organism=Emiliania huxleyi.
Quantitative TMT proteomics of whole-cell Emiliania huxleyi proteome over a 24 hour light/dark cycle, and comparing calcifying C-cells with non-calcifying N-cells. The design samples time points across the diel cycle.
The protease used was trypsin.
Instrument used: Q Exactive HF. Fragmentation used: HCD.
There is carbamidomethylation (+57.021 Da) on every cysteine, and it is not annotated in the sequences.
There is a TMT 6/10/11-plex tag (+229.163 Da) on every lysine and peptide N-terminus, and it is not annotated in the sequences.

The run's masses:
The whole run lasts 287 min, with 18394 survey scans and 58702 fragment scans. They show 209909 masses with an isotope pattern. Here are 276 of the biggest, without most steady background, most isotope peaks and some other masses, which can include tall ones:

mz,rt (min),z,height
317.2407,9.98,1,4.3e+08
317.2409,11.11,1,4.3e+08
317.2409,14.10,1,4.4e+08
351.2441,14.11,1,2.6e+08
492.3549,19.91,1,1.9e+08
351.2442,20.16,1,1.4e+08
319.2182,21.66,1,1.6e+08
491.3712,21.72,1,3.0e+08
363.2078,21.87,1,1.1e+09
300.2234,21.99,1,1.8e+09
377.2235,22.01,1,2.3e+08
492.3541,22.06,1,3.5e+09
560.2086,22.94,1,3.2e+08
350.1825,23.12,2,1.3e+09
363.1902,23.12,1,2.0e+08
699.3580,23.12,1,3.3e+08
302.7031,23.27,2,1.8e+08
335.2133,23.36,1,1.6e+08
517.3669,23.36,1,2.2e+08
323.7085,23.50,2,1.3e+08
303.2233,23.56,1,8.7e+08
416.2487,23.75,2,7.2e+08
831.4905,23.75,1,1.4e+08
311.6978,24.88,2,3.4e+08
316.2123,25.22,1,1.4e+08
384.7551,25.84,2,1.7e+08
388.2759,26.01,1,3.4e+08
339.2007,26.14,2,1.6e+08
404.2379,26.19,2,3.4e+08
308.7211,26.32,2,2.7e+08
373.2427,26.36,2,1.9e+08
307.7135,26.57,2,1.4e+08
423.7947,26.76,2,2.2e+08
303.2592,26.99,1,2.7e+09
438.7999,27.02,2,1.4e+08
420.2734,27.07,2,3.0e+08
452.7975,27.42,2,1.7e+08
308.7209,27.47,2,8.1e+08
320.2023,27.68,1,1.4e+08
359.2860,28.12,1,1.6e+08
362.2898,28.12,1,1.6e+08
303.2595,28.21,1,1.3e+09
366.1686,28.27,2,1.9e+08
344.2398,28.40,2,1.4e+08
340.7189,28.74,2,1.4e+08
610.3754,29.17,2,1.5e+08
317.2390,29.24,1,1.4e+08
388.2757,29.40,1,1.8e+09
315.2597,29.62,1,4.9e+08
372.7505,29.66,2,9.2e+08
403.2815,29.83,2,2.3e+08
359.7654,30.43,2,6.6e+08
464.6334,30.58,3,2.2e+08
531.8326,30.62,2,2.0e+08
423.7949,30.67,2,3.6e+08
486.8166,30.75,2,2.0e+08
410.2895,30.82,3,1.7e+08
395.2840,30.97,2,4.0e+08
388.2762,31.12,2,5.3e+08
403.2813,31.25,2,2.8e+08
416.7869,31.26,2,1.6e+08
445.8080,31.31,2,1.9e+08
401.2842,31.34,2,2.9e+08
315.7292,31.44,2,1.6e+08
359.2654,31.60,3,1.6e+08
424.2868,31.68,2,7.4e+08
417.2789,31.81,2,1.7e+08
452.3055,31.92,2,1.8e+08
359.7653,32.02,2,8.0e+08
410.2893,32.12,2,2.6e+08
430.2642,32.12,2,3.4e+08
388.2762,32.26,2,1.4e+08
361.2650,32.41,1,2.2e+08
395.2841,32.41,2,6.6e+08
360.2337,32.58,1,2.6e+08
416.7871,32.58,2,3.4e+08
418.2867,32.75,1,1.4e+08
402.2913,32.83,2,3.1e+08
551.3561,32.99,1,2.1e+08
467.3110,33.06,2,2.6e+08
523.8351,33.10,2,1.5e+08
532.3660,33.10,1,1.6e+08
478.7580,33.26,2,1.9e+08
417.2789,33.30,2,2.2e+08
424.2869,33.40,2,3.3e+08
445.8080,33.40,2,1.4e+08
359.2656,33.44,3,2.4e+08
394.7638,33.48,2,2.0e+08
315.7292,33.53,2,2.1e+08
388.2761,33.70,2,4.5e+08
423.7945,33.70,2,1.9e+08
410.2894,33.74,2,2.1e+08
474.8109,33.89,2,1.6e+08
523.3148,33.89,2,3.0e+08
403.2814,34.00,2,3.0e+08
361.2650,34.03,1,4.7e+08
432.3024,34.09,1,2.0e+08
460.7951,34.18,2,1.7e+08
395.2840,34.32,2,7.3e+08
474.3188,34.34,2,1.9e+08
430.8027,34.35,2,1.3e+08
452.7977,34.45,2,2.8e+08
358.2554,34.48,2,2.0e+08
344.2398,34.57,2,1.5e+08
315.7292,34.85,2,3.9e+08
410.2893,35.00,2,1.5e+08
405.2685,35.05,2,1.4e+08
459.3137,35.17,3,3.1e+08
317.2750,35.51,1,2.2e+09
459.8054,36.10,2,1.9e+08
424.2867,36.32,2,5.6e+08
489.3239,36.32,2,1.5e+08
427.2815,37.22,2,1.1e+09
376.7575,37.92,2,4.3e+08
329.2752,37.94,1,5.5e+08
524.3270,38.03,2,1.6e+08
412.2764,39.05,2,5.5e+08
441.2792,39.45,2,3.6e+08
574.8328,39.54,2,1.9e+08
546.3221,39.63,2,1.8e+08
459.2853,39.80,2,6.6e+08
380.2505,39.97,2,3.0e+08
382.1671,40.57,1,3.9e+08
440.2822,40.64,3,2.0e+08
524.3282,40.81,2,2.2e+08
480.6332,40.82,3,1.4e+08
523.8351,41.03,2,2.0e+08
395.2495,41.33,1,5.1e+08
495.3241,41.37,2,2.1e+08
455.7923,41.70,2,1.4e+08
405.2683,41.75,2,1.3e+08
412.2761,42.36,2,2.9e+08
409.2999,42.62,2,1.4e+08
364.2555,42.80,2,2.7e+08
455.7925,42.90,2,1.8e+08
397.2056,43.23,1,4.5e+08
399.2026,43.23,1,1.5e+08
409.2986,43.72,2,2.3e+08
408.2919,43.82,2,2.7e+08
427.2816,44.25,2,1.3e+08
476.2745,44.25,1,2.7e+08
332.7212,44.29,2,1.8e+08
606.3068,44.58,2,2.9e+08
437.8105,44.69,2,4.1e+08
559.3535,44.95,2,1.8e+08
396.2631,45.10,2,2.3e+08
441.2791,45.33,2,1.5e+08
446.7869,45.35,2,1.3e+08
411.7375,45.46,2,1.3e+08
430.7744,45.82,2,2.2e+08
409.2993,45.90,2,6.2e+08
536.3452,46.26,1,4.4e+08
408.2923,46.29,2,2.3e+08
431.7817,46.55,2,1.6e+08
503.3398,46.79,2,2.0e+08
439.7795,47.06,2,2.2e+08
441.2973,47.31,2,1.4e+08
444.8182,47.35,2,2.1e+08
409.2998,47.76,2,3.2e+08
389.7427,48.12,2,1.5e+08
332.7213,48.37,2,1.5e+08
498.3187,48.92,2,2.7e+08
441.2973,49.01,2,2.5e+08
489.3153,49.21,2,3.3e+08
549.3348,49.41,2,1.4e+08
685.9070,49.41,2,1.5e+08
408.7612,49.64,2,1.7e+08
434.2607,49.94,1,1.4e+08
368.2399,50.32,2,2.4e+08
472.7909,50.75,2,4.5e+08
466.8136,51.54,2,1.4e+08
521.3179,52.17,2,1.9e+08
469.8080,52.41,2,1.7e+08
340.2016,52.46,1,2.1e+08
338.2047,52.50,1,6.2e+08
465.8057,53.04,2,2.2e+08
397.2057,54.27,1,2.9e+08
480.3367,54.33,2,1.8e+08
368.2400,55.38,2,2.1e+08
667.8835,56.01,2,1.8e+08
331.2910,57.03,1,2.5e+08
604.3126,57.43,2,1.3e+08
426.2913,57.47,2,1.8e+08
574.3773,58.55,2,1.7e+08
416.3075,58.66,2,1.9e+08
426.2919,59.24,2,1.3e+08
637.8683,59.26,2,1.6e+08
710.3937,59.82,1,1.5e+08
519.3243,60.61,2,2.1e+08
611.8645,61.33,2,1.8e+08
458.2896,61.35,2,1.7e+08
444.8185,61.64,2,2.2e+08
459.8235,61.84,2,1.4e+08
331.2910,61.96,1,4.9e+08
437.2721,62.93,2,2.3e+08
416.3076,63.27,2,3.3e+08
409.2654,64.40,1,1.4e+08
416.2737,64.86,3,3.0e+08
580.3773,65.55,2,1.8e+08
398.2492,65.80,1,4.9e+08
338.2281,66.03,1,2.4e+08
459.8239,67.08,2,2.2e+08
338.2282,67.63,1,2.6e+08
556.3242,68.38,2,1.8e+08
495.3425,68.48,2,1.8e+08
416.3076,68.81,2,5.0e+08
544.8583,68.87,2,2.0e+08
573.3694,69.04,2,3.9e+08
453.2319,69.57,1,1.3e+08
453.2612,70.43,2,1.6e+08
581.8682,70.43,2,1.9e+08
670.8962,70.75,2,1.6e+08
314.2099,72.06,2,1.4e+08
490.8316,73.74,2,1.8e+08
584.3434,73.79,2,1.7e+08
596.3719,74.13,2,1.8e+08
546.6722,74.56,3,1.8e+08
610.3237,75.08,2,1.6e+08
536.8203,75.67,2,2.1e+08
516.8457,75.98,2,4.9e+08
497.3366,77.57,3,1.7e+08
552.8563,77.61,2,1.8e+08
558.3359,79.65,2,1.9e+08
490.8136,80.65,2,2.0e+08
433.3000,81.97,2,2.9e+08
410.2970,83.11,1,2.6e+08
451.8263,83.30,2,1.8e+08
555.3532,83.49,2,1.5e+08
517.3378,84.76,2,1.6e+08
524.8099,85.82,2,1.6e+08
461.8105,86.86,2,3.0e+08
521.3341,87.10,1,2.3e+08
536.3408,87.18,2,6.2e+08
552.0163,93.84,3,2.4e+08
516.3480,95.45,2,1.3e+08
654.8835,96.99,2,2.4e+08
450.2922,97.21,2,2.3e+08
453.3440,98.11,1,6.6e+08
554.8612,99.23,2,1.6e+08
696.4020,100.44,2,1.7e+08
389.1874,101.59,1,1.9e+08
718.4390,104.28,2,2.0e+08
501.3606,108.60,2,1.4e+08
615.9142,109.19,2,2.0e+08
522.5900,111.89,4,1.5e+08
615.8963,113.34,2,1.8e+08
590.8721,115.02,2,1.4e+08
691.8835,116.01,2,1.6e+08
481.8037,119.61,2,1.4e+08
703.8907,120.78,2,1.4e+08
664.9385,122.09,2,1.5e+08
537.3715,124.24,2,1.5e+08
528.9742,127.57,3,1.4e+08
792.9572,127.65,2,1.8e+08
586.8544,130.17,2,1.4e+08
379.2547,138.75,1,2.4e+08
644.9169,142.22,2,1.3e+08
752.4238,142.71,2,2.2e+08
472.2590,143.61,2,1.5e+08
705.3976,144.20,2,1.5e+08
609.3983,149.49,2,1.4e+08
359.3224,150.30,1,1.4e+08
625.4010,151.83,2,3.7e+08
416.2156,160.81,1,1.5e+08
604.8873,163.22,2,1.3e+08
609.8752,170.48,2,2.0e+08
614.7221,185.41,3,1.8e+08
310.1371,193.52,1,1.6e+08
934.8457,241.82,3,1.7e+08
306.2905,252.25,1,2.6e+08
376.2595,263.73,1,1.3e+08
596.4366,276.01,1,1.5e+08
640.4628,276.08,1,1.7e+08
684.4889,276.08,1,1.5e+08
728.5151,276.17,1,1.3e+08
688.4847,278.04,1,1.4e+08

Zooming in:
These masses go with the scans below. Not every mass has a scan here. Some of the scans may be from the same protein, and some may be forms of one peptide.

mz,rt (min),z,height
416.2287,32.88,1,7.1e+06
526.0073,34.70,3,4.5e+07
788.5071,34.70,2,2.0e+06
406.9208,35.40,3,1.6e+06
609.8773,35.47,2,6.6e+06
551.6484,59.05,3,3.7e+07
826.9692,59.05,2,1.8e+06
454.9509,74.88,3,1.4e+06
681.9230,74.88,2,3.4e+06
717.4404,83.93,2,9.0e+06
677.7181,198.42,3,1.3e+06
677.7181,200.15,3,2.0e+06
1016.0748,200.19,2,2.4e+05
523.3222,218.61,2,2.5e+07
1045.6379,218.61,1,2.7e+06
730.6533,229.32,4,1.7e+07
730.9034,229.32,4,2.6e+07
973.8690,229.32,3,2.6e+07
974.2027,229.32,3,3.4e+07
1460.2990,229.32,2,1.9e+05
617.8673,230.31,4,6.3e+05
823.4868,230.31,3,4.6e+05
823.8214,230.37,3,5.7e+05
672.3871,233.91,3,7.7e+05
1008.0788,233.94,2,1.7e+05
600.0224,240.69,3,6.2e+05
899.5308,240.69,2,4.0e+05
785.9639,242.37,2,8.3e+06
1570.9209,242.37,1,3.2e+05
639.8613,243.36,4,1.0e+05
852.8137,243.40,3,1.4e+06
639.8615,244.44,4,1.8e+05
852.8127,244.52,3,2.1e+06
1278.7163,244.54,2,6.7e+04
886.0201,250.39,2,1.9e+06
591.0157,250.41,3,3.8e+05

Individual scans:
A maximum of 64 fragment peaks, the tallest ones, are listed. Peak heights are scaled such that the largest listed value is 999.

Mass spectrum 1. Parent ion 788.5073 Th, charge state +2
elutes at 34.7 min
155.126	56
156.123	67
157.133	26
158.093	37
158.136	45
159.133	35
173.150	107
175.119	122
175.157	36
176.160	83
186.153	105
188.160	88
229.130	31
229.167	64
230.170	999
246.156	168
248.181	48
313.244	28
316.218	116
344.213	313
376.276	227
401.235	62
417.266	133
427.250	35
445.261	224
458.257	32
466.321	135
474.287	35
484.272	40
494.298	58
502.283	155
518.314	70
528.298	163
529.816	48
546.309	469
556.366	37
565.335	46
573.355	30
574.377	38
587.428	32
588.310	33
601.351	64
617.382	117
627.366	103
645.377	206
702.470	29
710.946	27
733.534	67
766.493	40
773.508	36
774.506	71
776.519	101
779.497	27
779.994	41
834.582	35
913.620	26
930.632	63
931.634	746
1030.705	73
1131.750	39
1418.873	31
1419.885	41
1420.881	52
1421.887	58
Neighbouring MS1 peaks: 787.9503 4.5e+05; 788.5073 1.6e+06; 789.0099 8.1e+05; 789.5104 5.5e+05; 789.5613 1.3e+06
Match: NTTVPTKK
Confidence in the match: confident
Protein: Heat shock protein 70 (EMIHUDRAFT_441734, R1DD63)
Ion assignments: 230.17 intact tag | 316.22 a_1 | 344.21 b_1 | 376.28 y_1 | 417.27 a_2 | 427.25 b_2-H2O | 445.26 b_2 | 466.32 y_4^2 | 518.31 a_3 | 528.30 b_3-H2O | 546.31 b_3 | 556.37 int. PTK | 617.38 a_4 | 627.37 b_4-H2O | 645.38 b_4 | 733.53 y_2 | 779.50 precursor-H2O^2 | 779.99 precursor-NH3^2 | 834.58 y_3 | 913.62 y_4-H2O | 931.63 y_4 | 1030.71 y_5 | 1131.75 y_6

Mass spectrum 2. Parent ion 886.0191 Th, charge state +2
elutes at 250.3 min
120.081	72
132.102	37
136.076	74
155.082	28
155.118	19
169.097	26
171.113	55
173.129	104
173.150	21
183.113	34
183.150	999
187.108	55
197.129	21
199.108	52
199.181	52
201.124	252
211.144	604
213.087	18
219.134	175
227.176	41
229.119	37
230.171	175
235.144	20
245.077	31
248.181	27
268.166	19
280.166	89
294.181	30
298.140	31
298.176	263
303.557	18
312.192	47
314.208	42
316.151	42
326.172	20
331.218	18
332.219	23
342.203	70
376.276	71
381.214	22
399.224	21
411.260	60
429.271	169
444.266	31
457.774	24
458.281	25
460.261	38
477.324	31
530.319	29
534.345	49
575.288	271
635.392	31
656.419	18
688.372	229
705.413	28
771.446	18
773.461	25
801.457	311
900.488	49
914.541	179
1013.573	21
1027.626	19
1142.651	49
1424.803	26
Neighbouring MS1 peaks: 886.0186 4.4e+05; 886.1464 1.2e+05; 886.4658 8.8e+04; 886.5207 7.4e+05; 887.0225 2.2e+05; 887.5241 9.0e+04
Match: TEDLLLLDVTPLSL
Confidence in the match: confident
Protein: Heat shock protein 70 (EMIHUDRAFT_441734, R1DD63)
Ion assignments: 132.10 y_1 | 201.12 y_2-H2O | 219.13 y_2 | 230.17 intact tag | 280.17 int. VTP-H2O | 294.18 int. TPL-H2O | 298.14 int. DVT-H2O | 298.18 int. VTP | 312.19 int. TPL | 314.21 y_3-H2O | 316.15 int. DVT | 331.22 b_1 | 332.22 y_3 | 342.20 int. DLL | 399.22 int. TPLS | 411.26 y_4-H2O | 429.27 y_4 | 460.26 b_2 | 530.32 y_5 | 575.29 b_3 | 688.37 b_4 | 773.46 a_5 | 801.46 b_5 | 914.54 b_6 | 1027.63 b_7 | 1142.65 b_8

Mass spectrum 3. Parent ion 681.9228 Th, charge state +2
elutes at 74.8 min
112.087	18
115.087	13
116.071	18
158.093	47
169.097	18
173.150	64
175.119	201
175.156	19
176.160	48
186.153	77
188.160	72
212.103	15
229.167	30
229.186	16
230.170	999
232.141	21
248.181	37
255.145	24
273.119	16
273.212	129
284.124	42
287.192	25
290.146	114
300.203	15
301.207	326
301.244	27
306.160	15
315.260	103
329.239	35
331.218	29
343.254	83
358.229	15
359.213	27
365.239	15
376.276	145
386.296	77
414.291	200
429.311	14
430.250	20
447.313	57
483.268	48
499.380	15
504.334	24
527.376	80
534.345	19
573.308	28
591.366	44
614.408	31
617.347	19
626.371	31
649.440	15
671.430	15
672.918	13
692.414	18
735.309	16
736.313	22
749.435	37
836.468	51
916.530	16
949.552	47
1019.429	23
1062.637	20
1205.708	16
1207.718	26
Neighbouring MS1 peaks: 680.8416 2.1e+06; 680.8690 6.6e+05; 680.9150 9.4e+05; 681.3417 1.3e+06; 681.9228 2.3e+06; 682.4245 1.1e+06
Match: AILSGTGSAK
Confidence in the match: confident
Protein: Heat shock protein 70 (EMIHUDRAFT_441734, R1DD63)
Ion assignments: 230.17 intact tag | 273.21 a_1 | 301.21 b_1 | 376.28 y_1 | 386.30 a_2 | 414.29 b_2 | 447.31 y_2 | 499.38 a_3 | 527.38 b_3 | 534.35 y_3 | 591.37 y_4 | 614.41 b_4 | 671.43 b_5 | 672.92 precursor-H2O^2 | 692.41 y_5 | 749.44 y_6 | 836.47 y_7 | 916.53 b_8 | 949.55 y_8 | 1062.64 y_9

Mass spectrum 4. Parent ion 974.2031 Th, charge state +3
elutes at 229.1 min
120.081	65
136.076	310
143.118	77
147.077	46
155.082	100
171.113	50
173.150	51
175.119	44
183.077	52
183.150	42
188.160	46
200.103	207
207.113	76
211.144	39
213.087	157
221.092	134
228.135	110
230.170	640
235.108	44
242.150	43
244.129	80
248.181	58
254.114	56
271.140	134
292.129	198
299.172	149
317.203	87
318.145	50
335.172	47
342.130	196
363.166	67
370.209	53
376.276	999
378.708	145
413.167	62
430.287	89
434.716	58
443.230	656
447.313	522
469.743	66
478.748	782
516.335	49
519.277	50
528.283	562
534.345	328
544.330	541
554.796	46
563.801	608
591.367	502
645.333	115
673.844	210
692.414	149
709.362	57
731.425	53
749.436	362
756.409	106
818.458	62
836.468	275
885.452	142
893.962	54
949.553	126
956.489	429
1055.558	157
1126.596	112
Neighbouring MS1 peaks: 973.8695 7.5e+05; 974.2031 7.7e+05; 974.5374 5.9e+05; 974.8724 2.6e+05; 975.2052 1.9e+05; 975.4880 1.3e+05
Match: SINPDEAVAYGAAVQAAILSGTGSAK picked at isotope +1
Confidence in the match: confident
Protein: Heat shock protein 70 (EMIHUDRAFT_441734, R1DD63)
Ion assignments: 136.08 imm. Y | 143.12 int. AV-CO | 171.11 int. AV | 200.10 int. QA | 207.11 int. AY-CO | 213.09 int. PD | 221.09 int. YG | 228.14 int. IN | 230.17 intact tag | 235.11 int. AY | 242.15 int. AVA | 271.14 int. QAA | 292.13 int. AYG | 299.17 int. AVQ | 317.20 b_1 | 342.13 int. PDE | 363.17 int. AYGA | 370.21 int. AAVQ | 376.28 y_1 | 413.17 int. PDEA | 430.29 b_2 | 447.31 y_2 | 516.34 a_3 | 534.35 y_3 | 544.33 b_3 | 591.37 y_4 | 692.41 y_5 | 731.43 y_6-H2O | 749.44 y_6 | 756.41 b_5 | 818.46 y_7-H2O | 836.47 y_7 | 885.45 b_6 | 949.55 y_8 | 956.49 b_7 | 1055.56 b_8 | 1126.60 b_9

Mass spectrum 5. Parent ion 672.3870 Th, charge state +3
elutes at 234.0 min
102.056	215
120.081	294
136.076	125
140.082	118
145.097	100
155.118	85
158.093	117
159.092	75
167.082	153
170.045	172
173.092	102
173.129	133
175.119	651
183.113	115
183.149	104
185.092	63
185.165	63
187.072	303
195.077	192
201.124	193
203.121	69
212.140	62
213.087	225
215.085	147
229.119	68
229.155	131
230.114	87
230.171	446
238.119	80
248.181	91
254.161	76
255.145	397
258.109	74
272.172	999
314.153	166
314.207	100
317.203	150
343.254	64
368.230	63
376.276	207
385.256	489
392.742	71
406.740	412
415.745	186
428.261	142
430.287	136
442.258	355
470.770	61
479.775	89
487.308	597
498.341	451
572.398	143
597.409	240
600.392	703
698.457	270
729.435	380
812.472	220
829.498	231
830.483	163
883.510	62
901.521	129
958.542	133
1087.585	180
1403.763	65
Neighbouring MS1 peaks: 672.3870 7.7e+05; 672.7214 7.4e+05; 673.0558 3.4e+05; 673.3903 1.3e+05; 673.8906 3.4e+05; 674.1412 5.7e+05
Match: SLGLETAGEVMTVLIPR
Confidence in the match: confident
Protein: Heat shock protein 70 (EMIHUDRAFT_441734, R1DD63)
Ion assignments: 102.06 imm. E | 145.10 int. TA-CO | 158.09 y_1-NH3 | 173.09 int. TA | 173.13 int. TV-CO | 175.12 y_1 | 183.11 int. TV-H2O | 187.07 int. GE | 201.12 int. TV | 229.12 int. EV | 230.11 int. TAG | 230.17 intact tag | 254.16 y_2-H2O | 255.15 y_2-NH3 | 258.11 int. AGE | 272.17 y_2 | 314.21 int. TVL | 317.20 b_1 | 368.23 y_3-NH3 | 385.26 y_3 | 406.74 y_7-NH3^2 | 430.29 b_2 | 487.31 b_3 | 498.34 y_4 | 572.40 a_4 | 597.41 y_5 | 600.39 b_4 | 698.46 y_6 | 729.44 b_5 | 812.47 b_6-H2O | 829.50 y_7 | 830.48 b_6 | 883.51 b_7-H2O | 901.52 b_7 | 958.54 b_8 | 1087.59 b_9

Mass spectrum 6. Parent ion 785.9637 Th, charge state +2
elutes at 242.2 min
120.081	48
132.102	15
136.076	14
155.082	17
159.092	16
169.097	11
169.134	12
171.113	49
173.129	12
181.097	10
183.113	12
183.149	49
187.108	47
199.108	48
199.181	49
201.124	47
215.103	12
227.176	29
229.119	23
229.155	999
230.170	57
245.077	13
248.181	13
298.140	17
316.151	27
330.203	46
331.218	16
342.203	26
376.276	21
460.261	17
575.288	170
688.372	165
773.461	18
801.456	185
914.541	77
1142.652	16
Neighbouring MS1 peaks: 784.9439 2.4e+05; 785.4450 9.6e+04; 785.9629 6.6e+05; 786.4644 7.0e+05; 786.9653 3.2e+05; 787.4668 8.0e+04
Against scan 2, this peptide measures about 200.11 Da lighter. The peaks in common include that scan's b_1, b_2, b_3, b_4, b_5, b_6, b_8 and y_1. Shifted by that mass: that scan's y_4 to 229.16 (y_2 here), y_5 to 330.20 (y_3 here).
Match: TEDLLLLDVTPL
Confidence in the match: confident
Protein: Heat shock protein 70 (EMIHUDRAFT_441734, R1DD63)
Ion assignments: 132.10 y_1 | 171.11 int. TP-CO | 173.13 int. VT-CO | 181.10 int. TP-H2O | 183.11 int. VT-H2O | 187.11 int. DV-CO | 199.11 int. TP | 199.18 int. LL-CO | 201.12 int. VT | 215.10 int. DV | 227.18 int. LL | 229.12 int. DL | 229.16 y_2 | 230.17 intact tag | 245.08 int. ED | 298.14 int. DVT-H2O | 316.15 int. DVT | 330.20 y_3 | 331.22 b_1 | 342.20 int. DLL | 460.26 b_2 | 575.29 b_3 | 688.37 b_4 | 773.46 a_5 | 801.46 b_5 | 914.54 b_6 | 1142.65 b_8

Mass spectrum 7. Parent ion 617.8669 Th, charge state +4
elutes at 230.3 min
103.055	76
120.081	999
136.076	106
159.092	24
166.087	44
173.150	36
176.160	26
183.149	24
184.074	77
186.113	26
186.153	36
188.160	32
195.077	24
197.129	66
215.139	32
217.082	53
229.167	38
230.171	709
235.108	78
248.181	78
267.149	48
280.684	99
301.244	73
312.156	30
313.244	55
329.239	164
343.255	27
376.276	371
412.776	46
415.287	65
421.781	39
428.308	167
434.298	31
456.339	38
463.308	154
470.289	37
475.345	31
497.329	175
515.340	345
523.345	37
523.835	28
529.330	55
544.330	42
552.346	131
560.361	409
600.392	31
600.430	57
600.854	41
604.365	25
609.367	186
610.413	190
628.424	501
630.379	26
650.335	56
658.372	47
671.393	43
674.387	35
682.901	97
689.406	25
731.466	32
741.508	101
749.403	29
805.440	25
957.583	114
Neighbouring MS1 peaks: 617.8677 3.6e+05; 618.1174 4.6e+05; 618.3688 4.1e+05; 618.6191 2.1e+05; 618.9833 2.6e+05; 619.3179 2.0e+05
Match: VVSLLTDFFNGKEPSK
Confidence in the match: confident
Protein: Heat shock protein 70 (EMIHUDRAFT_441734, R1DD63)
Ion assignments: 120.08 imm. F | 197.13 int. LT-H2O | 215.14 int. LT | 217.08 int. TD | 230.17 intact tag | 280.68 y_3^2 | 301.24 a_1 | 329.24 b_1 | 376.28 y_1 | 415.29 int. GK | 428.31 b_2 | 463.31 y_2 | 497.33 b_3-H2O | 515.34 b_3 | 523.84 y_5^2 | 529.33 int. NGK | 544.33 int. GKE | 552.35 y_6^2 | 560.36 y_3 | 600.43 a_4 | 600.85 y_7-NH3^2 | 609.37 y_7^2 | 610.41 b_4-H2O | 628.42 b_4 | 658.37 int. NGKE | 671.39 y_4-H2O | 674.39 y_8-NH3^2 | 682.90 y_8^2 | 689.41 y_4 | 741.51 b_5 | 805.44 y_10-NH3^2 | 957.58 b_7

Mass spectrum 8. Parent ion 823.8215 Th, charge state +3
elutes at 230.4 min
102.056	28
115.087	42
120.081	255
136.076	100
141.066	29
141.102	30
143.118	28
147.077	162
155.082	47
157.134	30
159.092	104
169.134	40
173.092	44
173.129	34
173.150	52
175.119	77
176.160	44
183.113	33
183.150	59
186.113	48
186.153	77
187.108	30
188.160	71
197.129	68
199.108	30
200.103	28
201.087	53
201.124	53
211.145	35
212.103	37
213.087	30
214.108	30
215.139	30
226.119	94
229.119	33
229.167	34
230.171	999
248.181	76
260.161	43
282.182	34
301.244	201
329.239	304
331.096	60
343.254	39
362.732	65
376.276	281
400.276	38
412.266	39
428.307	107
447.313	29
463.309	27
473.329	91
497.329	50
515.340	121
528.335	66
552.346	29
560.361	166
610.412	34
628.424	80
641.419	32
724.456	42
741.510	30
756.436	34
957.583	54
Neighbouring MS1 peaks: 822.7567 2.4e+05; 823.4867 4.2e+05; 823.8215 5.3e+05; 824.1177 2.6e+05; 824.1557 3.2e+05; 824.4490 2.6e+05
Match: VVSLLTDFFNGKEPSK picked at isotope +1
Confidence in the match: confident
Protein: Heat shock protein 70 (EMIHUDRAFT_441734, R1DD63)
Ion assignments: 102.06 imm. E | 120.08 imm. F | 230.17 intact tag | 301.24 a_1 | 329.24 b_1 | 376.28 y_1 | 428.31 b_2 | 463.31 y_2 | 497.33 b_3-H2O | 515.34 b_3 | 552.35 y_6^2 | 560.36 y_3 | 610.41 b_4-H2O | 628.42 b_4 | 741.51 b_5 | 756.44 y_9^2 | 957.58 b_7

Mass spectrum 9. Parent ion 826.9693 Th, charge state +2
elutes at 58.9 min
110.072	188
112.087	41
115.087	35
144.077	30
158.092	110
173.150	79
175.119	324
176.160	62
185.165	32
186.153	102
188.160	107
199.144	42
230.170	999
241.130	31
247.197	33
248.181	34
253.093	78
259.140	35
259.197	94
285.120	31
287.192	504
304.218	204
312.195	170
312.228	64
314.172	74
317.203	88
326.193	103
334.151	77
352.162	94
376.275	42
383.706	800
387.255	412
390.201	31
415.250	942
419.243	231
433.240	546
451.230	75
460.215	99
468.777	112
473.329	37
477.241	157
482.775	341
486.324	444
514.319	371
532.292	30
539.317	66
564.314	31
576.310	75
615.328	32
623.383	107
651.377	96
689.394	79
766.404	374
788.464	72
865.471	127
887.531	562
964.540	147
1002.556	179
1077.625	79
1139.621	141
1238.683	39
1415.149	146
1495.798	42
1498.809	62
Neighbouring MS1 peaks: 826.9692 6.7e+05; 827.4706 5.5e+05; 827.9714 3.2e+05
Match: GQVHDVVLVGGSTR
Confidence in the match: confident
Protein: Heat shock protein 70 (EMIHUDRAFT_441734, R1DD63)
Ion assignments: 110.07 imm. H | 112.09 imm. R-NH3 | 158.09 y_1-NH3 | 175.12 y_1 | 199.14 int. VV | 230.17 intact tag | 253.09 int. HD | 259.14 y_2-NH3 | 259.20 a_1 | 287.19 b_1 | 312.23 int. VVL | 314.17 int. DVV | 352.16 int. VHD | 387.26 a_2 | 415.25 b_2 | 451.23 int. VHDV | 460.22 y_5-NH3 | 477.24 y_5 | 482.78 b_7^2 | 486.32 a_3 | 514.32 b_3 | 539.32 b_8^2 | 576.31 y_6 | 623.38 a_4 | 651.38 b_4 | 689.39 y_7 | 766.40 b_5 | 788.46 y_8 | 865.47 b_6 | 887.53 y_9 | 964.54 b_7 | 1002.56 y_10 | 1077.63 b_8 | 1139.62 y_11 | 1238.68 y_12

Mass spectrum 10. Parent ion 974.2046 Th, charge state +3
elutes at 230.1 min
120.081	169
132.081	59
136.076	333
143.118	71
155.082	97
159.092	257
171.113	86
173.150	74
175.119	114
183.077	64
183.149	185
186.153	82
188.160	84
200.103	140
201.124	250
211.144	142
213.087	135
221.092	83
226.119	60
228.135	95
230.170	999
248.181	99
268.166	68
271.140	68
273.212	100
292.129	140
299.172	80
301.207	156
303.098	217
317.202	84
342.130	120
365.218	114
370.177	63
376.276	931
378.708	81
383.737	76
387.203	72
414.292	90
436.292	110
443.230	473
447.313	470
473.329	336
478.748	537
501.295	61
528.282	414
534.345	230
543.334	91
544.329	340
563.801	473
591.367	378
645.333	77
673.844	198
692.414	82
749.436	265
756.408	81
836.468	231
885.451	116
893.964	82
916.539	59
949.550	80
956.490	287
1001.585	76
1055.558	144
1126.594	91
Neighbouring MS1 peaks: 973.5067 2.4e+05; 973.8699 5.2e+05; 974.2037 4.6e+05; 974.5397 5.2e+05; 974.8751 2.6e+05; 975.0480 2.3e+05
Match: SINPDEAVAYGAAVQAAILSGTGSAK picked at isotope +1
Confidence in the match: confident
Protein: Heat shock protein 70 (EMIHUDRAFT_441734, R1DD63)
Ion assignments: 136.08 imm. Y | 200.10 int. GAA | 230.17 intact tag | 271.14 int. QAA | 292.13 int. AYG | 299.17 int. AVQ | 317.20 b_1 | 342.13 int. PDE | 376.28 y_1 | 447.31 y_2 | 534.35 y_3 | 544.33 b_3 | 591.37 y_4 | 692.41 y_5 | 749.44 y_6 | 756.41 b_5 | 836.47 y_7 | 885.45 b_6 | 949.55 y_8 | 956.49 b_7 | 1055.56 b_8 | 1126.59 b_9

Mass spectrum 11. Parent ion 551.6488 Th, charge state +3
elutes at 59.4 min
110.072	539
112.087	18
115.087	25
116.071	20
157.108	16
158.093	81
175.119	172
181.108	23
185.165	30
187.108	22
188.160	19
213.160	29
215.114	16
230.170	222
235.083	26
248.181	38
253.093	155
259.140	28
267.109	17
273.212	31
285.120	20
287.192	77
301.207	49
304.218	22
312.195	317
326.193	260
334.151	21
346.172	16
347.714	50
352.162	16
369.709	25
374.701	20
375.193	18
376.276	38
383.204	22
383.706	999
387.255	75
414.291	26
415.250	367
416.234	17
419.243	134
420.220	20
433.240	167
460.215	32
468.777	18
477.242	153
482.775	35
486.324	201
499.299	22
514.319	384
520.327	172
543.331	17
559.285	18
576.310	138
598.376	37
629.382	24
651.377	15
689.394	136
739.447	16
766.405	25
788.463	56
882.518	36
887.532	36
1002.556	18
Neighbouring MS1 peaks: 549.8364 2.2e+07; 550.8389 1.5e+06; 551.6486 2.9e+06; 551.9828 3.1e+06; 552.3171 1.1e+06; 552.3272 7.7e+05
Same neutral mass as scan 9, at another charge. Recurring here: that scan's b_7^2, y_1, y_5, y_6, y_7, y_8, y_9 and y_10.
Match: GQVHDVVLVGGSTR
Confidence in the match: confident
Protein: Heat shock protein 70 (EMIHUDRAFT_441734, R1DD63)
Ion assignments: 110.07 imm. H | 112.09 imm. R-NH3 | 157.11 y_1-H2O | 158.09 y_1-NH3 | 175.12 y_1 | 185.17 int. VL-CO | 213.16 int. VL | 230.17 intact tag | 253.09 int. HD | 259.14 y_2-NH3 | 287.19 b_1 | 326.19 b_4^2 | 346.17 y_3-NH3 | 352.16 int. VHD | 374.70 b_5-H2O^2 | 375.19 b_5-NH3^2 | 383.71 b_5^2 | 387.26 a_2 | 415.25 b_2 | 420.22 y_4 | 433.24 b_6^2 | 460.22 y_5-NH3 | 477.24 y_5 | 482.78 b_7^2 | 486.32 a_3 | 514.32 b_3 | 559.29 y_6-NH3 | 576.31 y_6 | 651.38 b_4 | 689.39 y_7 | 766.41 b_5 | 788.46 y_8 | 887.53 y_9 | 1002.56 y_10

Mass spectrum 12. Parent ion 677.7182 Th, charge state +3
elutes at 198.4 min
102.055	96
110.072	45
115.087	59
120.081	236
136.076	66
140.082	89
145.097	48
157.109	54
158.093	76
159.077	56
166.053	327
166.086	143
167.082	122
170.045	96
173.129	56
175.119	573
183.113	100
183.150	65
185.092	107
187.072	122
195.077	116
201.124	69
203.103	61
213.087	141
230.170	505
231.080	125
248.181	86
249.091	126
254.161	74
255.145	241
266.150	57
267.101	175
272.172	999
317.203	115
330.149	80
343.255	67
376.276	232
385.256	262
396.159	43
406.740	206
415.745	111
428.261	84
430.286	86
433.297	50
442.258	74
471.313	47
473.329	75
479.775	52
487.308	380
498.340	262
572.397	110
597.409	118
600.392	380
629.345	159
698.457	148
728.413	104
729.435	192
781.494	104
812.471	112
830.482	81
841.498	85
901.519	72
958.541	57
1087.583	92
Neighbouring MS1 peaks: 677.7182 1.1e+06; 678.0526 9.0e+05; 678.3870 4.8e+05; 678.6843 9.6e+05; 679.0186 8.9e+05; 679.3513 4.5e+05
Compared with scan 5, this peptide measures about 15.99 Da heavier. Shared peaks include that scan's b_8, b_9, y_1, y_2, y_3, y_4, y_5 and y_6.
Match: SLGLETAGEVM[+15.9949]TVLIPR
Confidence in the match: confident
Protein: Heat shock protein 70 (EMIHUDRAFT_441734, R1DD63)
Ion assignments: 102.06 imm. E | 157.11 y_1-H2O | 158.09 y_1-NH3 | 159.08 int. GE-CO | 173.13 int. TV-CO | 175.12 y_1 | 183.11 int. TV-H2O | 187.07 int. GE | 201.12 int. TV | 230.17 intact tag | 231.08 int. M[+15.9949]T-H2O | 249.09 int. M[+15.9949]T | 254.16 y_2-H2O | 255.15 y_2-NH3 | 272.17 y_2 | 317.20 b_1 | 385.26 y_3 | 430.29 b_2 | 487.31 b_3 | 498.34 y_4 | 572.40 a_4 | 597.41 y_5 | 600.39 b_4 | 698.46 y_6 | 729.44 b_5 | 781.49 y_7-CH4SO | 812.47 b_6-H2O | 830.48 b_6 | 901.52 b_7 | 958.54 b_8 | 1087.58 b_9

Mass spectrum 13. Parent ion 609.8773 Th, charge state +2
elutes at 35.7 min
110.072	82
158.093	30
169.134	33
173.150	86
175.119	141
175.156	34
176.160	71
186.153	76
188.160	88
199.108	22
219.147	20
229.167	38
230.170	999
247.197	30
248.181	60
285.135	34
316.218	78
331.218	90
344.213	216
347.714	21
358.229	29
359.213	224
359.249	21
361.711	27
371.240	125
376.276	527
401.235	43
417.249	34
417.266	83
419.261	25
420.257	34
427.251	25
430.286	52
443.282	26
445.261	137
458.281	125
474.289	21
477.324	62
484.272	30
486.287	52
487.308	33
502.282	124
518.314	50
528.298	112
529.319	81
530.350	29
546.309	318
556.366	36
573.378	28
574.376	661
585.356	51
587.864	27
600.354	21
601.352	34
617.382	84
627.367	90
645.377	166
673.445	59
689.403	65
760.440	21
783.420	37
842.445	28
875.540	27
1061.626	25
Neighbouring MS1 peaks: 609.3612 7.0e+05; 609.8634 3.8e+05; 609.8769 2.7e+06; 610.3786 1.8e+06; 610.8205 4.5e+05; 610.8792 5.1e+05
Against scan 1, the neutral mass is about 357.26 Da lighter. Recurring here: that scan's b_1, b_2, b_3, b_4 and y_1. Shifted by that mass: scan 1's y_3 to 477.32 (y_2 here), y_4 to 574.38 (y_3 here), y_5 to 673.45 (y_4 here).
Match: NTTVPTK
Confidence in the match: confident
Protein: Heat shock protein 70 (EMIHUDRAFT_441734, R1DD63)
Ion assignments: 199.11 int. PT | 230.17 intact tag | 316.22 a_1 | 344.21 b_1 | 359.25 y_1-NH3 | 376.28 y_1 | 417.27 a_2 | 427.25 b_2-H2O | 445.26 b_2 | 477.32 y_2 | 518.31 a_3 | 528.30 b_3-H2O | 546.31 b_3 | 556.37 y_3-H2O | 574.38 y_3 | 617.38 a_4 | 627.37 b_4-H2O | 645.38 b_4 | 673.45 y_4 | 875.54 y_6

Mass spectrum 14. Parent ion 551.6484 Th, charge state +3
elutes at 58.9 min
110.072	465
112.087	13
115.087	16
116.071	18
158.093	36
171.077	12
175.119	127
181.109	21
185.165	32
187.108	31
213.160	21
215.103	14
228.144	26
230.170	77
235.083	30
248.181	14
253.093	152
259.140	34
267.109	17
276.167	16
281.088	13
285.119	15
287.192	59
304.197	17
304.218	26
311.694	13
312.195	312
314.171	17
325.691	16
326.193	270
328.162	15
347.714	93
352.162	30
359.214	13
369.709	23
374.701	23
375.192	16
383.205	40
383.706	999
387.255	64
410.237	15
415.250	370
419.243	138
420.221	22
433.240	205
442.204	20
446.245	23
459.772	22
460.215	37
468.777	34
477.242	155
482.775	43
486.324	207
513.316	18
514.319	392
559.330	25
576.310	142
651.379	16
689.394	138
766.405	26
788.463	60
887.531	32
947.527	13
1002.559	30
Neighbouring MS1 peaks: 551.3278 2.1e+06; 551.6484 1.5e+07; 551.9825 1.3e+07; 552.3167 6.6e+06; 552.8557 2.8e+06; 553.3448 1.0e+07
The same neutral mass as scan 9, at another charge and at about the same time. The peaks in common include scan 9's b_7^2, y_1, y_5, y_6, y_7, y_8, y_9 and y_10.
Match: GQVHDVVLVGGSTR
Confidence in the match: confident
Protein: Heat shock protein 70 (EMIHUDRAFT_441734, R1DD63)
Ion assignments: 110.07 imm. H | 112.09 imm. R-NH3 | 158.09 y_1-NH3 | 175.12 y_1 | 185.17 int. VL-CO | 187.11 int. DV-CO | 213.16 int. VL | 215.10 int. DV | 230.17 intact tag | 253.09 int. HD | 259.14 y_2-NH3 | 276.17 y_2 | 287.19 b_1 | 314.17 int. DVV | 326.19 b_4^2 | 352.16 int. VHD | 374.70 b_5-H2O^2 | 375.19 b_5-NH3^2 | 383.71 b_5^2 | 387.26 a_2 | 415.25 b_2 | 420.22 y_4 | 433.24 b_6^2 | 460.22 y_5-NH3 | 477.24 y_5 | 482.78 b_7^2 | 486.32 a_3 | 514.32 b_3 | 576.31 y_6 | 651.38 b_4 | 689.39 y_7 | 766.41 b_5 | 788.46 y_8 | 887.53 y_9 | 1002.56 y_10

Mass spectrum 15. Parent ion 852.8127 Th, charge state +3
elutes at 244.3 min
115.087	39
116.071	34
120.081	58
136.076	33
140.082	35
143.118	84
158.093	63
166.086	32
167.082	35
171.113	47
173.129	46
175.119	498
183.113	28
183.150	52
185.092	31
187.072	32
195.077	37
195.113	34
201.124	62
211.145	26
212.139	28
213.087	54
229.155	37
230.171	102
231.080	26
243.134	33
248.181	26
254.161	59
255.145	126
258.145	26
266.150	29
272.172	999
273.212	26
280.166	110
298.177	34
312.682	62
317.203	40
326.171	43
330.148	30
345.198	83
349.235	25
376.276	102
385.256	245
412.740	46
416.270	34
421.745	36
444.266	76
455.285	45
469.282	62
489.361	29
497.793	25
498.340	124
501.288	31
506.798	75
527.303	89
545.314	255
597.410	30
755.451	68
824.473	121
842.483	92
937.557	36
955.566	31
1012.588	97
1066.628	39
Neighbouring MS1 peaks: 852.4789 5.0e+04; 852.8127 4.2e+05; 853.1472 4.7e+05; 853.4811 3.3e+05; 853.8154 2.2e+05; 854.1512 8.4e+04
Against scan 12, the neutral mass is about 525.28 Da heavier. Recurring here: that scan's y_1, y_2, y_3, y_4 and y_5. Shifted by that mass: that scan's b_1 to 842.48 (b_6 here), b_2 to 955.57 (b_7 here), b_3 to 1012.59 (b_8 here).
Match: DVTPLSLGLETAGEVM[+15.9949]TVLIPR
Confidence in the match: confident
Protein: Heat shock protein 70 (EMIHUDRAFT_441734, R1DD63)
Ion assignments: 143.12 int. LG-CO | 158.09 y_1-NH3 | 171.11 int. LG | 173.13 int. VT-CO | 175.12 y_1 | 183.11 int. VT-H2O | 183.15 int. PL-CO | 187.07 int. GE | 201.12 int. VT | 211.15 int. PL | 230.17 intact tag | 243.13 int. LE | 254.16 y_2-H2O | 255.15 y_2-NH3 | 258.15 int. SLG | 272.17 y_2 | 280.17 int. VTP-H2O | 298.18 int. VTP | 317.20 a_1 | 345.20 b_1 | 385.26 y_3 | 416.27 a_2 | 444.27 b_2 | 498.34 y_4 | 527.30 b_3-H2O | 545.31 b_3 | 597.41 y_5 | 755.45 b_5 | 824.47 b_6-H2O | 842.48 b_6 | 937.56 b_7-H2O | 955.57 b_7 | 1012.59 b_8 | 1066.63 y_10-CH4SO

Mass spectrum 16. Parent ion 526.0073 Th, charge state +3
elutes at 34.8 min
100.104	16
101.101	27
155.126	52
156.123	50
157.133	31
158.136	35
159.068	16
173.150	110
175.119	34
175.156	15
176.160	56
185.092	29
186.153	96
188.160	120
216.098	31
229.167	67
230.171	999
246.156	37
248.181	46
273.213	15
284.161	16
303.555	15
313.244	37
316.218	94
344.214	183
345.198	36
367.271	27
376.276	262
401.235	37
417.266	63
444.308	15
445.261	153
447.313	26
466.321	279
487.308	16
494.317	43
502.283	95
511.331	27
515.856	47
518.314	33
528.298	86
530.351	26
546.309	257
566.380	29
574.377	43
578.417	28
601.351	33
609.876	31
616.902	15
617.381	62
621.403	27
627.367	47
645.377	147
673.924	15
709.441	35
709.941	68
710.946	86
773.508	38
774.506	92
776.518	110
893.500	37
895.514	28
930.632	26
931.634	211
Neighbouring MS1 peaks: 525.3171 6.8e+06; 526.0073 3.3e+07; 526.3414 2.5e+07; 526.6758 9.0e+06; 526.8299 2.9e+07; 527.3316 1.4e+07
The same neutral mass as scan 1, in a different charge state and at about the same time. Shared peaks include that scan's b_1, b_2, b_3, b_4, y_1, y_4 and y_4^2.
Match: NTTVPTKK
Confidence in the match: confident
Protein: Heat shock protein 70 (EMIHUDRAFT_441734, R1DD63)
Ion assignments: 230.17 intact tag | 316.22 a_1 | 344.21 b_1 | 367.27 y_2^2 | 376.28 y_1 | 417.27 a_2 | 445.26 b_2 | 466.32 y_4^2 | 515.86 y_5^2 | 518.31 a_3 | 528.30 b_3-H2O | 546.31 b_3 | 566.38 y_6^2 | 616.90 y_7^2 | 617.38 a_4 | 627.37 b_4-H2O | 645.38 b_4 | 931.63 y_4

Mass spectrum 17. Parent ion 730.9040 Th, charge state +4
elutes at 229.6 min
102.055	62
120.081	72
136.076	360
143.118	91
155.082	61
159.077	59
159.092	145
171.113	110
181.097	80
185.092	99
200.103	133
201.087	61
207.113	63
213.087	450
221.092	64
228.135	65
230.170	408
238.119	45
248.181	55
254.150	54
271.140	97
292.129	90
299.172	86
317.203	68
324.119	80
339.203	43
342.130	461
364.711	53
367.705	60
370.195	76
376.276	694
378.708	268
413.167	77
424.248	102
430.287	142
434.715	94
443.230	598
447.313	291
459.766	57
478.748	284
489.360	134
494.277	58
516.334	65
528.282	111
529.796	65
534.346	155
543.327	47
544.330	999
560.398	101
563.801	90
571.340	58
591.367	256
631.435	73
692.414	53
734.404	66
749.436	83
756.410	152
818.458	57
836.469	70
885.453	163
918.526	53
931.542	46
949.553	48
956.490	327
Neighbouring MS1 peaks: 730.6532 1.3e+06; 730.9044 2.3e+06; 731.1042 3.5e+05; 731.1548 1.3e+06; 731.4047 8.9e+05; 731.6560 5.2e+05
Match: SINPDEAVAYGAAVQAAILSGTGSAK picked at isotope +1
Confidence in the match: confident
Protein: Heat shock protein 70 (EMIHUDRAFT_441734, R1DD63)
Ion assignments: 102.06 imm. E | 136.08 imm. Y | 143.12 int. AV-CO | 159.08 int. GT | 171.11 int. AV | 185.09 int. PD-CO | 200.10 int. QA | 201.09 int. EA | 213.09 int. PD | 221.09 int. YG | 228.14 int. IN | 230.17 intact tag | 271.14 int. QAA | 292.13 int. AYG | 299.17 int. AVQ | 317.20 b_1 | 324.12 int. PDE-H2O | 342.13 int. PDE | 376.28 y_1 | 413.17 int. PDEA | 430.29 b_2 | 447.31 y_2 | 516.33 a_3 | 534.35 y_3 | 544.33 b_3 | 591.37 y_4 | 692.41 y_5 | 749.44 y_6 | 756.41 b_5 | 818.46 y_7-H2O | 836.47 y_7 | 885.45 b_6 | 931.54 y_8-H2O | 949.55 y_8 | 956.49 b_7

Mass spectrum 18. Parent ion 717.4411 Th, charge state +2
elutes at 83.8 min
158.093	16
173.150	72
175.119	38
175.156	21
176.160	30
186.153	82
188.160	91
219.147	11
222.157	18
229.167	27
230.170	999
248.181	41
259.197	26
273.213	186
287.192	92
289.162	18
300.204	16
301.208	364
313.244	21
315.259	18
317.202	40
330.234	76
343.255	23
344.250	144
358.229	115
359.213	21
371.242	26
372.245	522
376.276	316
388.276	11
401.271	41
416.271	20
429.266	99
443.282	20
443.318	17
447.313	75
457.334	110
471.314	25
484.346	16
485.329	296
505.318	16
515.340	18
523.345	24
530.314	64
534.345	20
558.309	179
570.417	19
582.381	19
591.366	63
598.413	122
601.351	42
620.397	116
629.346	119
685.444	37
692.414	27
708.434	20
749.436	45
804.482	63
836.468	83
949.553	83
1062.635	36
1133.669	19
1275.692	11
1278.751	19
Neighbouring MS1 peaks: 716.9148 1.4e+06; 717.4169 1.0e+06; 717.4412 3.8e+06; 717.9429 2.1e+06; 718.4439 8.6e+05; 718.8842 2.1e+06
Against scan 3, the neutral mass is about 71.04 Da heavier. Recurring here: scan 3's y_2, y_3, y_4, y_5, y_6, y_7, y_8 and y_9. Shifted by that mass: that scan's b_2 to 485.33 (b_3 here), b_3 to 598.41 (b_4 here), b_4 to 685.44 (b_5 here).
Match: AAILSGTGSAK
Confidence in the match: confident
Protein: Heat shock protein 70 (EMIHUDRAFT_441734, R1DD63)
Ion assignments: 230.17 intact tag | 273.21 a_1 | 301.21 b_1 | 344.25 a_2 | 372.25 b_2 | 376.28 y_1 | 447.31 y_2 | 457.33 a_3 | 485.33 b_3 | 534.35 y_3 | 570.42 a_4 | 591.37 y_4 | 598.41 b_4 | 685.44 b_5 | 692.41 y_5 | 708.43 precursor-H2O^2 | 749.44 y_6 | 836.47 y_7 | 949.55 y_8 | 1062.64 y_9 | 1133.67 y_10

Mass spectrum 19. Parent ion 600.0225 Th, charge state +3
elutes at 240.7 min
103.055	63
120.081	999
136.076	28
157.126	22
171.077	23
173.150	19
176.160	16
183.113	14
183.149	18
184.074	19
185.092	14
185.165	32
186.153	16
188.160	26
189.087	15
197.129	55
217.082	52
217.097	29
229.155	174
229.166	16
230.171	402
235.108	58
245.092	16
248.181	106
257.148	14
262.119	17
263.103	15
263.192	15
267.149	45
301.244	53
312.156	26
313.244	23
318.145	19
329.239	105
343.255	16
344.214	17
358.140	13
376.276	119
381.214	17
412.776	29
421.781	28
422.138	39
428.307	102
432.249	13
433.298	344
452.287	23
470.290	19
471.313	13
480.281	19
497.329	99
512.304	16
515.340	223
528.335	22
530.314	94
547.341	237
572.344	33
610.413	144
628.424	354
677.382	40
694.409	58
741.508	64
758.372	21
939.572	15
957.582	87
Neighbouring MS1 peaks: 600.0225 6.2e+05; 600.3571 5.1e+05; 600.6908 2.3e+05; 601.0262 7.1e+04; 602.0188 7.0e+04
Against scan 7, the neutral mass is about 670.39 Da lighter. Shared peaks include that scan's b_1, b_2, b_3, b_4, b_5, b_7 and y_1.
Match: VVSLLTDFFNGK
Confidence in the match: confident
Protein: Heat shock protein 70 (EMIHUDRAFT_441734, R1DD63)
Ion assignments: 120.08 imm. F | 189.09 int. TD-CO | 217.08 int. TD | 230.17 intact tag | 235.11 int. DF-CO | 262.12 int. FN | 263.10 int. DF | 301.24 a_1 | 329.24 b_1 | 376.28 y_1 | 428.31 b_2 | 433.30 y_2 | 497.33 b_3-H2O | 515.34 b_3 | 530.31 y_3-NH3 | 547.34 y_3 | 610.41 b_4-H2O | 628.42 b_4 | 677.38 y_4-NH3 | 694.41 y_4 | 741.51 b_5 | 939.57 b_7-H2O | 957.58 b_7

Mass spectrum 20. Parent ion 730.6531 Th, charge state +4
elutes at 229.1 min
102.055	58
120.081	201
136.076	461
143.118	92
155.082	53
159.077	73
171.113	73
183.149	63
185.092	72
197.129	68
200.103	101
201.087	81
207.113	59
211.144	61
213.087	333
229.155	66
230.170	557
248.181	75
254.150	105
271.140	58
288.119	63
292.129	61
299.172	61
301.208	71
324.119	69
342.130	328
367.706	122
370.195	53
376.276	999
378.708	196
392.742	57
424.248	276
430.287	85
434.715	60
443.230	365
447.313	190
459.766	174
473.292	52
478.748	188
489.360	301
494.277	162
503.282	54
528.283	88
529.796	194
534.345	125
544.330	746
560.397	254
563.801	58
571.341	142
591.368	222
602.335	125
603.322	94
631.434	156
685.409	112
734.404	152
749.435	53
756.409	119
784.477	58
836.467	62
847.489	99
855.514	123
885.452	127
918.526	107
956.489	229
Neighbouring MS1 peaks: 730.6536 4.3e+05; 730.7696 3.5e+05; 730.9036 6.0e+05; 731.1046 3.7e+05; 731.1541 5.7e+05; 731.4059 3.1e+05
Against scan 18, the neutral mass is about 1485.72 Da heavier. The peaks in common include that scan's y_1, y_2, y_3, y_4, y_6 and y_7.
Match: SINPDEAVAYGAAVQAAILSGTGSAK
Confidence in the match: fairly confident
Protein: Heat shock protein 70 (EMIHUDRAFT_441734, R1DD63)
Ion assignments: 102.06 imm. E | 136.08 imm. Y | 200.10 int. GAA | 230.17 intact tag | 271.14 int. QAA | 292.13 int. AYG | 299.17 int. AVQ | 324.12 int. PDE-H2O | 342.13 int. PDE | 376.28 y_1 | 430.29 b_2 | 447.31 y_2 | 534.35 y_3 | 544.33 b_3 | 591.37 y_4 | 749.44 y_6 | 756.41 b_5 | 836.47 y_7 | 885.45 b_6 | 956.49 b_7

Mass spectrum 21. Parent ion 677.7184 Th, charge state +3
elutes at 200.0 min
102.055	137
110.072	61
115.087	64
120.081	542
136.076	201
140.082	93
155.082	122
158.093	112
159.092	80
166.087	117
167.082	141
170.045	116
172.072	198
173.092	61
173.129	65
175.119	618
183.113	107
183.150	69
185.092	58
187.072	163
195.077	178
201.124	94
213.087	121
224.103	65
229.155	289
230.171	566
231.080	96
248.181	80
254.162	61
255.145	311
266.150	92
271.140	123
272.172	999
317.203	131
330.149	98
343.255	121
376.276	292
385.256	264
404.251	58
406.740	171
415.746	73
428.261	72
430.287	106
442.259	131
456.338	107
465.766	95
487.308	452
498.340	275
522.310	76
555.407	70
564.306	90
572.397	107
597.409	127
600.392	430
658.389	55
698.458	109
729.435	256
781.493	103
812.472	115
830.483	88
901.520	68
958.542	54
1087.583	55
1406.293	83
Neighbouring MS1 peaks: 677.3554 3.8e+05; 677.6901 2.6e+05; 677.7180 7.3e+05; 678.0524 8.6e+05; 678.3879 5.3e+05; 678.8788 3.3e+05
The same precursor as scan 12, but 2 min later. Recurring here: that scan's b_8, b_9, y_1, y_2, y_3, y_4, y_5 and y_6.
Match: SLGLETAGEVM[+15.9949]TVLIPR
Confidence in the match: confident
Protein: Heat shock protein 70 (EMIHUDRAFT_441734, R1DD63)
Ion assignments: 102.06 imm. E | 155.08 int. TA-H2O | 158.09 y_1-NH3 | 173.09 int. TA | 173.13 int. TV-CO | 175.12 y_1 | 183.11 int. TV-H2O | 187.07 int. GE | 201.12 int. TV | 230.17 intact tag | 254.16 y_2-H2O | 255.15 y_2-NH3 | 272.17 y_2 | 317.20 b_1 | 385.26 y_3 | 430.29 b_2 | 487.31 b_3 | 498.34 y_4 | 572.40 a_4 | 597.41 y_5 | 600.39 b_4 | 698.46 y_6 | 729.44 b_5 | 781.49 y_7-CH4SO | 812.47 b_6-H2O | 830.48 b_6 | 901.52 b_7 | 958.54 b_8 | 1087.58 b_9

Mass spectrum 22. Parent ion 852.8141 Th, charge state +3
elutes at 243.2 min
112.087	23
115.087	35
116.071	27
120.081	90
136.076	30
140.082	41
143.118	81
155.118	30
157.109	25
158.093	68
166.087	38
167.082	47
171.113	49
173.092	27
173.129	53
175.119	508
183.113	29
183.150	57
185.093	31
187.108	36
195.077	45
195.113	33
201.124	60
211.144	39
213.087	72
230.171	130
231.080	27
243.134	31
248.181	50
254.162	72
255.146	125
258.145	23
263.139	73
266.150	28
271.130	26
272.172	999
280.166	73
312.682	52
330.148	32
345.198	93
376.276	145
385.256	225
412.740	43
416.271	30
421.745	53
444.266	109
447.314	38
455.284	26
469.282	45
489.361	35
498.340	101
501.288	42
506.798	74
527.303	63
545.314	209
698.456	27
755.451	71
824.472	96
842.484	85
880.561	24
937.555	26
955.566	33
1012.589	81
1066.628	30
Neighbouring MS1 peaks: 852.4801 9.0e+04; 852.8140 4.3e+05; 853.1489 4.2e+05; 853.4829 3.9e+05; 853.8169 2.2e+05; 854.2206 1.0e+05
Same precursor as scan 15. The peaks in common include scan 15's b_5, b_6, b_7, b_8, y_1, y_2, y_3 and y_4.
Match: DVTPLSLGLETAGEVM[+15.9949]TVLIPR
Confidence in the match: confident
Protein: Heat shock protein 70 (EMIHUDRAFT_441734, R1DD63)
Ion assignments: 112.09 imm. R-NH3 | 143.12 int. LG-CO | 157.11 y_1-H2O | 158.09 y_1-NH3 | 171.11 int. LG | 173.09 int. TA | 173.13 int. VT-CO | 175.12 y_1 | 183.11 int. VT-H2O | 183.15 int. PL-CO | 201.12 int. VT | 211.14 int. PL | 230.17 intact tag | 243.13 int. LE | 254.16 y_2-H2O | 255.15 y_2-NH3 | 258.15 int. SLG | 272.17 y_2 | 345.20 b_1 | 385.26 y_3 | 416.27 a_2 | 444.27 b_2 | 498.34 y_4 | 527.30 b_3-H2O | 545.31 b_3 | 698.46 y_6 | 755.45 b_5 | 824.47 b_6-H2O | 842.48 b_6 | 880.56 y_8-CH4SO | 937.56 b_7-H2O | 955.57 b_7 | 1012.59 b_8 | 1066.63 y_10-CH4SO

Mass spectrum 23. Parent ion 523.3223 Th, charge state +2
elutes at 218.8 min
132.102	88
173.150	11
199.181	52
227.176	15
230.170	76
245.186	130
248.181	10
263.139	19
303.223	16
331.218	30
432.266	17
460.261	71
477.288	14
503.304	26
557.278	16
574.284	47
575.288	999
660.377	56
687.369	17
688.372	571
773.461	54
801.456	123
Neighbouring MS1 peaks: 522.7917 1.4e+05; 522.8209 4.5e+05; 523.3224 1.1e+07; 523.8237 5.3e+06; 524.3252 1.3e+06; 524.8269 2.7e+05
Compared with scan 6, this peptide measures about 525.28 Da lighter. Shared peaks include that scan's b_1, b_2, b_3, b_4, b_5 and y_1.
Match: TEDLLLL
Confidence in the match: confident
Protein: Heat shock protein 70 (EMIHUDRAFT_441734, R1DD63)
Ion assignments: 132.10 y_1 | 227.18 y_2-H2O | 230.17 intact tag | 245.19 y_2 | 303.22 a_1 | 331.22 b_1 | 432.27 a_2 | 460.26 b_2 | 557.28 b_3-H2O | 575.29 b_3 | 660.38 a_4 | 688.37 b_4 | 773.46 a_5 | 801.46 b_5

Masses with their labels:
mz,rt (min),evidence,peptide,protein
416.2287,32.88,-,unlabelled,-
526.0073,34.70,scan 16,NTTVPTKK,Heat shock protein 70 (R1DD63)
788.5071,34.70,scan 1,NTTVPTKK,Heat shock protein 70 (R1DD63)
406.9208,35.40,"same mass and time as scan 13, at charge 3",NTTVPTK,Heat shock protein 70 (R1DD63)
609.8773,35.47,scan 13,NTTVPTK,Heat shock protein 70 (R1DD63)
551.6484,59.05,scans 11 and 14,GQVHDVVLVGGSTR,Heat shock protein 70 (R1DD63)
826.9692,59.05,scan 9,GQVHDVVLVGGSTR,Heat shock protein 70 (R1DD63)
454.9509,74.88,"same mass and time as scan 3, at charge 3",AILSGTGSAK,Heat shock protein 70 (R1DD63)
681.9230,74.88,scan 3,AILSGTGSAK,Heat shock protein 70 (R1DD63)
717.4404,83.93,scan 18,AAILSGTGSAK,Heat shock protein 70 (R1DD63)
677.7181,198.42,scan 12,SLGLETAGEVM[+15.9949]TVLIPR,Heat shock protein 70 (R1DD63)
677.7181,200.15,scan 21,SLGLETAGEVM[+15.9949]TVLIPR,Heat shock protein 70 (R1DD63)
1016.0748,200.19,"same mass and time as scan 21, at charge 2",SLGLETAGEVM[+15.9949]TVLIPR,Heat shock protein 70 (R1DD63)
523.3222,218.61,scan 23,TEDLLLL,Heat shock protein 70 (R1DD63)
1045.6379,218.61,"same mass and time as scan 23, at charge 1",TEDLLLL,Heat shock protein 70 (R1DD63)
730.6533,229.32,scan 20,SINPDEAVAYGAAVQAAILSGTGSAK,Heat shock protein 70 (R1DD63)
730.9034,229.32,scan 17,SINPDEAVAYGAAVQAAILSGTGSAK picked at isotope +1,Heat shock protein 70 (R1DD63)
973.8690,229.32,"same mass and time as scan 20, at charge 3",SINPDEAVAYGAAVQAAILSGTGSAK,Heat shock protein 70 (R1DD63)
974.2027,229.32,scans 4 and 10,SINPDEAVAYGAAVQAAILSGTGSAK picked at isotope +1,Heat shock protein 70 (R1DD63)
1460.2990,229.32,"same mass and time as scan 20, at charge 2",SINPDEAVAYGAAVQAAILSGTGSAK,Heat shock protein 70 (R1DD63)
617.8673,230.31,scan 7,VVSLLTDFFNGKEPSK,Heat shock protein 70 (R1DD63)
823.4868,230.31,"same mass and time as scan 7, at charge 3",VVSLLTDFFNGKEPSK,Heat shock protein 70 (R1DD63)
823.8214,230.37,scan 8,VVSLLTDFFNGKEPSK picked at isotope +1,Heat shock protein 70 (R1DD63)
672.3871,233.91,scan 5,SLGLETAGEVMTVLIPR,Heat shock protein 70 (R1DD63)
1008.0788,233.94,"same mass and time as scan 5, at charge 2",SLGLETAGEVMTVLIPR,Heat shock protein 70 (R1DD63)
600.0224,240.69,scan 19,VVSLLTDFFNGK,Heat shock protein 70 (R1DD63)
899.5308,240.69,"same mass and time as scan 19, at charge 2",VVSLLTDFFNGK,Heat shock protein 70 (R1DD63)
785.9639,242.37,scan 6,TEDLLLLDVTPL,Heat shock protein 70 (R1DD63)
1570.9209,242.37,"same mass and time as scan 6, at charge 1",TEDLLLLDVTPL,Heat shock protein 70 (R1DD63)
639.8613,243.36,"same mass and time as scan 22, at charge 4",DVTPLSLGLETAGEVM[+15.9949]TVLIPR,Heat shock protein 70 (R1DD63)
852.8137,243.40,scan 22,DVTPLSLGLETAGEVM[+15.9949]TVLIPR,Heat shock protein 70 (R1DD63)
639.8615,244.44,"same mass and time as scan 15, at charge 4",DVTPLSLGLETAGEVM[+15.9949]TVLIPR,Heat shock protein 70 (R1DD63)
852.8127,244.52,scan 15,DVTPLSLGLETAGEVM[+15.9949]TVLIPR,Heat shock protein 70 (R1DD63)
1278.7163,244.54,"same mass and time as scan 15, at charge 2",DVTPLSLGLETAGEVM[+15.9949]TVLIPR,Heat shock protein 70 (R1DD63)
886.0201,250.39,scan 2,TEDLLLLDVTPLSL,Heat shock protein 70 (R1DD63)
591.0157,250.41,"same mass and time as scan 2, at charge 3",TEDLLLLDVTPLSL,Heat shock protein 70 (R1DD63)

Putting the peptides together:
- Scans 1, 2, 3, 4, 5, 6, 7, 8, 9, 10, 11, 12, 13, 14, 15, 16, 17, 18, 19, 20, 21, 22 and 23: 13 peptides of Heat shock protein 70 (EMIHUDRAFT_441734, R1DD63). These scans cover residues 335-348 and 352-430 of its 653 residues.